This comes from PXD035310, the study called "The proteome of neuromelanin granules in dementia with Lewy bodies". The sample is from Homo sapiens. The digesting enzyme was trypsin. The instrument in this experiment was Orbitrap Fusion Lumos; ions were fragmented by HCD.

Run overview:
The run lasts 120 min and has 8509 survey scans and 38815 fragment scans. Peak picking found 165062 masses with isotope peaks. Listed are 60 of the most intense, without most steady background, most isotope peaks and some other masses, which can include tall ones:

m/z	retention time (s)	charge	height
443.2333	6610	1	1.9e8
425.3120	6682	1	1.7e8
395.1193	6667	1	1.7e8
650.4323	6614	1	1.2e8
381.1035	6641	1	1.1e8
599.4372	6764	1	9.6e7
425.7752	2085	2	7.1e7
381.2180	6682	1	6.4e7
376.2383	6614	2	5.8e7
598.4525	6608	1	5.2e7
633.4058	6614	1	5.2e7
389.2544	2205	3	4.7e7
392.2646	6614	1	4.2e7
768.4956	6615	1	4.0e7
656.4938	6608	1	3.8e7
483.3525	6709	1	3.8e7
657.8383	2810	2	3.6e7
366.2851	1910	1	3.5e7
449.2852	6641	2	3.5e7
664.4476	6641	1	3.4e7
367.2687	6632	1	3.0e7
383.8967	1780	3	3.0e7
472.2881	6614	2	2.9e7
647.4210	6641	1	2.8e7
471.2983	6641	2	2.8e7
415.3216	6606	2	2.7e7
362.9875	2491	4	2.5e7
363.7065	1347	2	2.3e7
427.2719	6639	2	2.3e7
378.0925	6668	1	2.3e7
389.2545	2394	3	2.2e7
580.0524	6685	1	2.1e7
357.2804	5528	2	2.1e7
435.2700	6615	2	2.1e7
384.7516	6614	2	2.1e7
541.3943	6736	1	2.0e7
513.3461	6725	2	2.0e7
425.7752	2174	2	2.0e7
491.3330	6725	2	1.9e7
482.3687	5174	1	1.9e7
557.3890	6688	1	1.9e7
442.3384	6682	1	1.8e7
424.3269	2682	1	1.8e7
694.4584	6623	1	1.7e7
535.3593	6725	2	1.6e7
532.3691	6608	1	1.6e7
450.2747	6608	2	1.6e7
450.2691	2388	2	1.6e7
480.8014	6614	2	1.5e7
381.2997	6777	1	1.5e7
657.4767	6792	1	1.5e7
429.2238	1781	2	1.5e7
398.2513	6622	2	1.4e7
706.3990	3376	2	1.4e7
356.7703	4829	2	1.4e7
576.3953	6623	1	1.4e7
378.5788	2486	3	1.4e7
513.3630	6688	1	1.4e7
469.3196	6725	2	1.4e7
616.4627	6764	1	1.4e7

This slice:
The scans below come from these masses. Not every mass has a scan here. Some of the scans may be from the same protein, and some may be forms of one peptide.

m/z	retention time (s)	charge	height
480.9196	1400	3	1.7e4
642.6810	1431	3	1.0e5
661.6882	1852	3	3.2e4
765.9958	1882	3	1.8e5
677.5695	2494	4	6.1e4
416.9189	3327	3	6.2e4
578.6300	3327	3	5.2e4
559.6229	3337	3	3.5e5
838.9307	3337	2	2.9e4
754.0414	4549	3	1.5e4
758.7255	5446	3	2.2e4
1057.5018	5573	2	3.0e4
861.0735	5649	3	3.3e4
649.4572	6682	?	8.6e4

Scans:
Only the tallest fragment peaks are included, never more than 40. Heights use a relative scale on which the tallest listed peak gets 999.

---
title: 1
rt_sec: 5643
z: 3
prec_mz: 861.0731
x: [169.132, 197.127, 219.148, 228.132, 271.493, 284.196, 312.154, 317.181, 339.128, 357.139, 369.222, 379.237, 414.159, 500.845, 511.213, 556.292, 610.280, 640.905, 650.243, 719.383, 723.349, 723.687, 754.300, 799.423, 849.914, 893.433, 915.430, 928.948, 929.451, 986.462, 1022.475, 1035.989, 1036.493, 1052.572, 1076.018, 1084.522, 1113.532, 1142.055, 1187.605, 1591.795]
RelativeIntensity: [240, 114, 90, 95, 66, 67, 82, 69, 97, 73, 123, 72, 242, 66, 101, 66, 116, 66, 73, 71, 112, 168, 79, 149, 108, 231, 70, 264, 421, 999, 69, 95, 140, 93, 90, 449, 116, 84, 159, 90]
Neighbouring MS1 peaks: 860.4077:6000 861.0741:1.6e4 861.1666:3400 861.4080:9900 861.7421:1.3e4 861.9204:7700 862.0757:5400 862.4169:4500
Sequence: [Gln->pyro-Glu]-QTSGGPVDASSEYQQELERELFK (strong, 90%)
Source protein: ATP synthase peripheral stalk subunit F6, mitochondrial (ATP5PF, P18859)
Peak identities:
  169.132 internal PV-CO
  197.127 internal PV
  312.154 internal PVD
  339.128 b4-H2O
  357.139 b4
  414.159 b5
  511.213 b6
  610.280 b7
  849.914 y13(2+)
  893.433 y14(2+)
  928.948 y15(2+)
  929.451 y15(2+) isotope
  986.462 y16(2+)
  1035.989 y17(2+)
  1036.493 y17(2+) isotope
  1076.018 y18-NH3(2+)
  1084.522 y18(2+)

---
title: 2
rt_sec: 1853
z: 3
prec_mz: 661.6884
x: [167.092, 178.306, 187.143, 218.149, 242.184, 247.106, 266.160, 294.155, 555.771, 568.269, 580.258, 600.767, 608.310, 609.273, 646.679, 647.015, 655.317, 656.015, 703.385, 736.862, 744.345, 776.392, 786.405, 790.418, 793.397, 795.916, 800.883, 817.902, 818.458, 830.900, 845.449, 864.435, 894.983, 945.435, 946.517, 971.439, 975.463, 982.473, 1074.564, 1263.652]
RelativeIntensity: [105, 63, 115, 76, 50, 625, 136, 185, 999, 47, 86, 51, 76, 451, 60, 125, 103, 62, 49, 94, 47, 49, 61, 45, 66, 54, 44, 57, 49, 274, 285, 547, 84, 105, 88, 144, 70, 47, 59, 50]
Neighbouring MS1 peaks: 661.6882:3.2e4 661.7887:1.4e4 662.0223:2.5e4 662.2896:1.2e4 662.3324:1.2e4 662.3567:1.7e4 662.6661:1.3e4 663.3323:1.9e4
Sequence: [Carbamidomethyl]-HVVQSISTQQEKETIAK (weak, 45%) / H[Carbamidomethyl]VVQSISTQQEKETIAK (weak, 40%)
The site of the modification is ambiguous.
Source protein: ATP synthase peripheral stalk subunit b, mitochondrial (ATP5PB, P24539)
Peak identities for the first candidate:
  167.092 a1
  218.149 y2
  266.160 a2
  294.155 b2
  608.310 b5
  656.015 p-NH3(3+)
  703.385 b6-H2O
  776.392 b13(2+)
  790.418 b7-H2O
  795.916 y14(2+)
  817.902 b14-H2O(2+)
  818.458 y7
  845.449 y15(2+)
  894.983 y16(2+)
  946.517 y8
  1074.564 y9

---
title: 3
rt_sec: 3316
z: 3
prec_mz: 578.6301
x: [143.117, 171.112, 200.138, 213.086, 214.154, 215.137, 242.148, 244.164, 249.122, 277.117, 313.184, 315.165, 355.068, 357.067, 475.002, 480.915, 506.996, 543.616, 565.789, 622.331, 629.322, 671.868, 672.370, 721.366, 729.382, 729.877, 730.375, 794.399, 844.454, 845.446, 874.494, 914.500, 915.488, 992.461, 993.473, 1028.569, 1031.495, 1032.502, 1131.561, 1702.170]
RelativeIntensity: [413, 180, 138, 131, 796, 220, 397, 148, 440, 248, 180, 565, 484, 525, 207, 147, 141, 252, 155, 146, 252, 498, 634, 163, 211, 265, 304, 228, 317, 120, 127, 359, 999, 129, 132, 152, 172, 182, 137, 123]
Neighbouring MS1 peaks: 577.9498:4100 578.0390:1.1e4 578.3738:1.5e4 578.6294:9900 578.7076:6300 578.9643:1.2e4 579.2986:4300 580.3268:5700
Sequence: no peptide assigned

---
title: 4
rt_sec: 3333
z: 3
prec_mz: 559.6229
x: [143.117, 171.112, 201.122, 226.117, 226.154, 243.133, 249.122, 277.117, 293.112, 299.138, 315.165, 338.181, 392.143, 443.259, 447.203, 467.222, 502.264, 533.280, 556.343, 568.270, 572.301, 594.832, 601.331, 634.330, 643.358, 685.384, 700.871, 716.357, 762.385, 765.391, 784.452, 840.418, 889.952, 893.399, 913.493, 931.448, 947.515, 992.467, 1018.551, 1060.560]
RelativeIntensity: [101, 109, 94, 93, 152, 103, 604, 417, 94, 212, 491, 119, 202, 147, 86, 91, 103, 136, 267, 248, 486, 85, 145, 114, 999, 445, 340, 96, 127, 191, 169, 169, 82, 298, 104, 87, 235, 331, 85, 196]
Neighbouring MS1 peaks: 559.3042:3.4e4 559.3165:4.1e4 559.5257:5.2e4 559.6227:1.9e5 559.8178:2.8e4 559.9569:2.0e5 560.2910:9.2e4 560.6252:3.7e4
Sequence: FEDPKFEVIEKPQA (very strong, 99%)
Source protein: ATP synthase peripheral stalk subunit F6, mitochondrial (ATP5PF, P18859)
Peak identities:
  226.117 internal PQ
  226.154 internal PK
  243.133 internal IE
  249.122 a2
  277.117 b2
  315.165 y3
  392.143 b3
  443.259 y4
  447.203 b7(2+)
  502.264 internal PKFE
  572.301 y5
  594.832 y10(2+)
  601.331 internal PKFEV
  643.358 y11(2+)
  685.384 y6
  700.871 y12(2+)
  765.391 y13(2+)
  784.452 y7
  893.399 b7
  913.493 y8
  992.467 b8
  1060.560 y9

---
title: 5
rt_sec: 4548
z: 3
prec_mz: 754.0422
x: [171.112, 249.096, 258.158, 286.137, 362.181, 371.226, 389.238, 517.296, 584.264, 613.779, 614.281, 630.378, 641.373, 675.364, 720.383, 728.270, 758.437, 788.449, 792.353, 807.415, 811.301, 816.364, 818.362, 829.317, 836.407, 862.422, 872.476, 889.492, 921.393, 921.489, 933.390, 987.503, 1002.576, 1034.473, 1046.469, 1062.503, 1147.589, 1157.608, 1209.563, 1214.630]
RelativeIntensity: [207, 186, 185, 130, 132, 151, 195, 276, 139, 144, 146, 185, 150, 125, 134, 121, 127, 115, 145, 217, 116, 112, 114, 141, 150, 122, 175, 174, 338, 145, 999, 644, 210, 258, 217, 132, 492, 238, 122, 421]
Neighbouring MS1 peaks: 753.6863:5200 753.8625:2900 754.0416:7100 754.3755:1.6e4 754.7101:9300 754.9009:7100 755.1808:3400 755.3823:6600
Sequence: [Carbamidomethyl]-APQETYADIGGLDNQIQEIK (weak, 60%)
Source protein: 26S proteasome regulatory subunit 4 (PSMC1, P62191), if the peptide is right
Peak identities:
  171.112 internal IG
  286.137 internal DIG
  371.226 y3-H2O
  389.238 y3
  517.296 y4
  584.264 b5
  630.378 y5
  758.437 y6
  818.362 b7
  872.476 y7
  933.390 b8
  987.503 y8
  1046.469 b9
  1157.608 y10
  1214.630 y11

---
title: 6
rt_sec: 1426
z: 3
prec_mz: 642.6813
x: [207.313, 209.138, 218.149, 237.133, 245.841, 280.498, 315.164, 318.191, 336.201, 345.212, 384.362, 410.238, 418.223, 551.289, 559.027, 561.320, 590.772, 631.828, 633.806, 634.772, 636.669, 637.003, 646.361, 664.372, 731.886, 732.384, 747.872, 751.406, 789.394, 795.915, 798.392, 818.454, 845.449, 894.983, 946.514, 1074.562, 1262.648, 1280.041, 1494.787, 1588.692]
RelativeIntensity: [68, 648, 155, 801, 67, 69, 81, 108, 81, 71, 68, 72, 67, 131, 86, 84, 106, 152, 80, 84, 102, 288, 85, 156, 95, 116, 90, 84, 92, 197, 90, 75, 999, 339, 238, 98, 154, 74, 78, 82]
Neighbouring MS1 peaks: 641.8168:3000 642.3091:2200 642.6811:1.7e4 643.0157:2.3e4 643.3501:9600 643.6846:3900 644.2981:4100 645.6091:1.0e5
Sequence: HVVQSISTQQEKETIAK (very strong, 99%)
Source protein: ATP synthase peripheral stalk subunit b, mitochondrial (ATP5PB, P24539)
Peak identities:
  209.138 a2
  218.149 y2
  237.133 b2
  315.164 internal VQS
  318.191 b3-H2O
  336.201 b3
  345.212 y6(2+)
  551.289 b5
  561.320 y5
  631.828 y11(2+)
  636.669 p-H2O(3+)
  637.003 p-NH3(3+)
  646.361 b6-H2O
  664.372 b6
  731.886 y13(2+)
  732.384 y13(2+) isotope
  747.872 b13(2+)
  751.406 b7
  789.394 b14-H2O(2+)
  795.915 y14(2+)
  798.392 b14(2+)
  818.454 y7
  845.449 y15(2+)
  894.983 y16(2+)
  946.514 y8
  1074.562 y9
  1262.648 y11

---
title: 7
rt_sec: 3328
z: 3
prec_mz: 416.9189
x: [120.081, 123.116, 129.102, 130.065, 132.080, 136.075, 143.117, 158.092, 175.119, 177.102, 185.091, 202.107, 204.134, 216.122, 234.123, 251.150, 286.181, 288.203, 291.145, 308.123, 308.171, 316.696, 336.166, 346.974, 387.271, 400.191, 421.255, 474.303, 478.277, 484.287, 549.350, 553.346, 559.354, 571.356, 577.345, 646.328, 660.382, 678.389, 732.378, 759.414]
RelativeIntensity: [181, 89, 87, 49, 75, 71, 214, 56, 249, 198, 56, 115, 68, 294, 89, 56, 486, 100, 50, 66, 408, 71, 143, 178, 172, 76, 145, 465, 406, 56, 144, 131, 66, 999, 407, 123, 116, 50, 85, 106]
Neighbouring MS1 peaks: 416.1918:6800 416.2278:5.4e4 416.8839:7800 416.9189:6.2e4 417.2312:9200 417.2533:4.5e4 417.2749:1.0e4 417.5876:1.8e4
Sequence: GLHLGVTPSVIR (very strong, 99%)
Source protein: Tripeptidyl-peptidase 1 (TPP1, O14773)
Peak identities:
  143.117 a2
  158.092 y1-NH3
  175.119 y1
  185.091 internal PS
  251.150 internal LH
  286.181 y5(2+)
  288.203 y2
  308.171 b3
  387.271 y3
  421.255 b4
  474.303 y4
  478.277 b5
  549.350 a6
  553.346 y5-H2O
  571.356 y5
  577.345 b6
  660.382 b7-H2O
  678.389 b7

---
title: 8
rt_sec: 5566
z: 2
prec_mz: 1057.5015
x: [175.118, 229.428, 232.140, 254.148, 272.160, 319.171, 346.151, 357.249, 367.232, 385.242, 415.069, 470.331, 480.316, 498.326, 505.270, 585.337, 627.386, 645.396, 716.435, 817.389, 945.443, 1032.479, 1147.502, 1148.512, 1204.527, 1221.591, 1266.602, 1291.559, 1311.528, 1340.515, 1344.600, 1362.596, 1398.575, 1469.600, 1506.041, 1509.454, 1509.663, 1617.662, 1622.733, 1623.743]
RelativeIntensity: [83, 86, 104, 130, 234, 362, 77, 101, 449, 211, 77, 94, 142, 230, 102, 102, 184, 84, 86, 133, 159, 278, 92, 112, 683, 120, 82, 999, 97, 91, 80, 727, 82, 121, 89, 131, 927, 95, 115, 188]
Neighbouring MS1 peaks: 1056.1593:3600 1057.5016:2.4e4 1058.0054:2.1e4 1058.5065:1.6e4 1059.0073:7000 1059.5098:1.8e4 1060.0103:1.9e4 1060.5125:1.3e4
Sequence: GLTLLFASGDSGAGC[Carbamidomethyl]W[Oxidation]SVSGR (moderate, 65%)
Source protein: Tripeptidyl-peptidase 1 (TPP1, O14773), if the peptide is right
Peak identities:
  175.118 y1
  232.140 y2
  254.148 b3-H2O
  272.160 b3
  319.171 y3
  357.249 a4
  367.232 b4-H2O
  385.242 b4
  470.331 a5
  480.316 b5-H2O
  498.326 b5
  505.270 y5
  627.386 b6-H2O
  645.396 b6
  716.435 b7
  1311.528 y13
  1398.575 y14
  1469.600 y15

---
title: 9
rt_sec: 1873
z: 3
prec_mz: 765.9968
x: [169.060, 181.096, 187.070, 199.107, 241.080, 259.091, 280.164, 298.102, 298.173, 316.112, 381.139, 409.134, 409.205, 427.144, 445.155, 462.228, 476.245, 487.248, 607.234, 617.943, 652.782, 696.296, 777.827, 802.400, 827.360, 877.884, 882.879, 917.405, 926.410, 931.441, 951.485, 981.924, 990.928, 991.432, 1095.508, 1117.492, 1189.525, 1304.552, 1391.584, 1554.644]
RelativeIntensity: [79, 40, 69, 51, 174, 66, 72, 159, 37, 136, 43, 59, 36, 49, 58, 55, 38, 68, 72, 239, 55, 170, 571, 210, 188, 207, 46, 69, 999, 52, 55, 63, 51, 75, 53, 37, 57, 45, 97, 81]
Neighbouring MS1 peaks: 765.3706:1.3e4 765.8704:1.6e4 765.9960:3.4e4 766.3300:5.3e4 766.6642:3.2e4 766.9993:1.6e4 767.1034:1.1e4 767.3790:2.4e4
Sequence: EGEEPTVYSDEEEPKDESAR (very strong, 99%)
Source protein: Membrane-associated progesterone receptor component 1 (PGRMC1, O00264)
Peak identities:
  169.060 b2-H2O
  181.096 internal PT-H2O
  187.070 b2
  199.107 internal PT
  241.080 internal EE-H2O
  259.091 internal EE
  280.164 internal PTV-H2O
  298.102 b3-H2O
  298.173 internal PTV
  316.112 b3
  427.144 b4-H2O
  445.155 b4
  462.228 y4
  652.782 y11(2+)
  696.296 y12(2+)
  777.827 y13(2+)
  802.400 y7
  827.360 y14(2+)
  877.884 y15(2+)
  917.405 y16-H2O(2+)
  926.410 y16(2+)
  931.441 y8
  981.924 y17-H2O(2+)
  990.928 y17(2+)
  991.432 y17(2+) isotope
  1189.525 y10
  1304.552 y11
  1391.584 y12
  1554.644 y13

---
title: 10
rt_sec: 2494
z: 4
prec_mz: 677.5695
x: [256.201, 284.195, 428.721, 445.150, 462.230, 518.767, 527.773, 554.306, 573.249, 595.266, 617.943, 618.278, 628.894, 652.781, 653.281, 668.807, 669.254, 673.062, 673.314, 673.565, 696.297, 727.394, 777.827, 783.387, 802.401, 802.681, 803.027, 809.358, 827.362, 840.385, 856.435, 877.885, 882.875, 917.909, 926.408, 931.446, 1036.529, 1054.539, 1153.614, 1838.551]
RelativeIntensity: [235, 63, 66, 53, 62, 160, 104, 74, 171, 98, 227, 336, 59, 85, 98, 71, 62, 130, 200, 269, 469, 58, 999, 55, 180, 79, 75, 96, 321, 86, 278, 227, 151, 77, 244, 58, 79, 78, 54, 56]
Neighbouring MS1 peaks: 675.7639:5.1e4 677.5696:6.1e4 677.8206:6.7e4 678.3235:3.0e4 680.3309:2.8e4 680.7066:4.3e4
Against scan 9, the neutral mass is about 411.28 Da heavier. Recurring here: that scan's y7, y8, y11(2+), y12(2+), y13(2+), y14(2+), y15(2+) and y16(2+). Moved by the same mass: scan 9's b3 to 727.394 (b6 here), b4 to 856.435 (b7 here).
Sequence: [Carbamidomethyl]-LLKEGEEPTVYSDEEEPKDESAR (weak, 55%)
Source protein: Membrane-associated progesterone receptor component 1 (PGRMC1, O00264), if the peptide is right
Peak identities:
  256.201 a2
  284.195 b2
  428.721 b7(2+)
  462.230 y4
  518.767 b9-H2O(2+)
  527.773 b9(2+)
  595.266 y10(2+)
  617.943 y16(3+)
  618.278 y16(3+) isotope
  652.781 y11(2+)
  653.281 y11(2+) isotope
  673.062 p-H2O(4+)
  673.314 p-NH3(4+)
  673.565 p-NH3(4+) isotope
  696.297 y12(2+)
  727.394 b6
  777.827 y13(2+)
  802.401 y7
  827.362 y14(2+)
  856.435 b7
  877.885 y15(2+)
  917.909 y16-NH3(2+)
  926.408 y16(2+)
  931.446 y8
  1036.529 b9-H2O
  1054.539 b9
  1153.614 b10

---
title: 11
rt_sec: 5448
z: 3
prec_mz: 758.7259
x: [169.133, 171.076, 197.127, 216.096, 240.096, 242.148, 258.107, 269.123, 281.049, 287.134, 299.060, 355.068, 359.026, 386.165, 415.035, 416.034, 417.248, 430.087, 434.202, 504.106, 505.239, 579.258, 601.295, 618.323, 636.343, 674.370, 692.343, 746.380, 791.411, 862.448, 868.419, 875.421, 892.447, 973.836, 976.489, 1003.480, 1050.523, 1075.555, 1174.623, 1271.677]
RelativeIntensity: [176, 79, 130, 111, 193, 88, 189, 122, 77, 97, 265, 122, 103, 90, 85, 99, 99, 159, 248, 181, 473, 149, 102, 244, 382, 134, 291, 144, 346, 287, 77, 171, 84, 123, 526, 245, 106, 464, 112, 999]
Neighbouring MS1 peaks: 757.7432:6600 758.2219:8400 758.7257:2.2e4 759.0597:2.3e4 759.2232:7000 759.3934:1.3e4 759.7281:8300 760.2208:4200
Sequence: [Carbamidomethyl]-ASAFALQEQPVVNAVIDDTTK (moderate, 70%)
Source protein: Dihydrolipoyllysine-residue succinyltransferase component of 2-oxoglutarate dehydrogenase complex, mitochondrial (DLST, P36957), if the peptide is right
Peak identities:
  169.133 internal PV-CO
  197.127 internal PV
  216.096 b2
  240.096 internal QE-H2O
  242.148 internal LQ
  258.107 internal QE
  269.123 b3-H2O
  287.134 b3
  386.165 internal QEQ
  434.202 b4
  505.239 b5
  579.258 y5
  618.323 b6
  636.343 y12(2+)
  692.343 y6
  746.380 b7
  791.411 y7
  862.448 y8
  875.421 b8
  976.489 y9
  1003.480 b9
  1075.555 y10
  1174.623 y11
  1271.677 y12

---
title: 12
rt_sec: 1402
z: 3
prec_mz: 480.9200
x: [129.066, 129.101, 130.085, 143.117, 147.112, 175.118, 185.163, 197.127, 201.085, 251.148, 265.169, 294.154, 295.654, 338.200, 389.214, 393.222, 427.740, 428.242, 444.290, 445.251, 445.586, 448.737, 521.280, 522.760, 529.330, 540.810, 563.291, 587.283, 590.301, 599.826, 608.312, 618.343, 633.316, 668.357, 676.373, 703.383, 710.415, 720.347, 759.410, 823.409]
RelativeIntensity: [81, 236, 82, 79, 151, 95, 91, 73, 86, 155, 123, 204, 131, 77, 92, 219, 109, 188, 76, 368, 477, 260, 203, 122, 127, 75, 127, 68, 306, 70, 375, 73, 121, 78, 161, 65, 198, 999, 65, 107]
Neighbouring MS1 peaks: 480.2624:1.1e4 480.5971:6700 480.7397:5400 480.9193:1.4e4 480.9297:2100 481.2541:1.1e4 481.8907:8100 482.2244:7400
Sequence: [Carbamidomethyl]-HVVQSISTQQEK (weak, 50%) / H[Carbamidomethyl]VVQSISTQQEK (very weak, 20%)
The site of the modification is ambiguous.
Source protein: ATP synthase peripheral stalk subunit b, mitochondrial (ATP5PB, P24539), if the peptide is right
Peak identities for the first candidate:
  129.101 y1-H2O
  130.085 y1-NH3
  147.112 y1
  294.154 b2
  295.654 b5-H2O(2+)
  393.222 b3
  521.280 b4
  590.301 b5-H2O
  608.312 b5
  633.316 y5
  703.383 b6-H2O
  720.347 y6

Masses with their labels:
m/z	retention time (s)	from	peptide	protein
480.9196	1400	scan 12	[Carbamidomethyl]-HVVQSISTQQEK (uncertain)	ATP5PB, if the peptide is right
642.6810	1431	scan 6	HVVQSISTQQEKETIAK	ATP5PB
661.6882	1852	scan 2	[Carbamidomethyl]-HVVQSISTQQEKETIAK (site uncertain)	ATP5PB
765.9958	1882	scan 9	EGEEPTVYSDEEEPKDESAR	PGRMC1
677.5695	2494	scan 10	[Carbamidomethyl]-LLKEGEEPTVYSDEEEPKDESAR (uncertain)	PGRMC1, if the peptide is right
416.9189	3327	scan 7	GLHLGVTPSVIR	TPP1
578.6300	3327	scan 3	no label	-
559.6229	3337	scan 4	FEDPKFEVIEKPQA	ATP5PF
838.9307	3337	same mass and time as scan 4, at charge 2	FEDPKFEVIEKPQA	ATP5PF
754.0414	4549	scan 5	[Carbamidomethyl]-APQETYADIGGLDNQIQEIK (uncertain)	PSMC1, if the peptide is right
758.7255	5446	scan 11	[Carbamidomethyl]-ASAFALQEQPVVNAVIDDTTK (uncertain)	DLST, if the peptide is right
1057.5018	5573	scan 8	GLTLLFASGDSGAGC[Carbamidomethyl]W[Oxidation]SVSGR (uncertain)	TPP1, if the peptide is right
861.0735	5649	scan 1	[Gln->pyro-Glu]-QTSGGPVDASSEYQQELERELFK	ATP5PF
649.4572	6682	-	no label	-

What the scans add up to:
- Scans 1 and 4: 2 peptides of ATP synthase peripheral stalk subunit F6, mitochondrial (ATP5PF, P18859). These scans cover residues 55-77 and 95-108 of its 108 residues.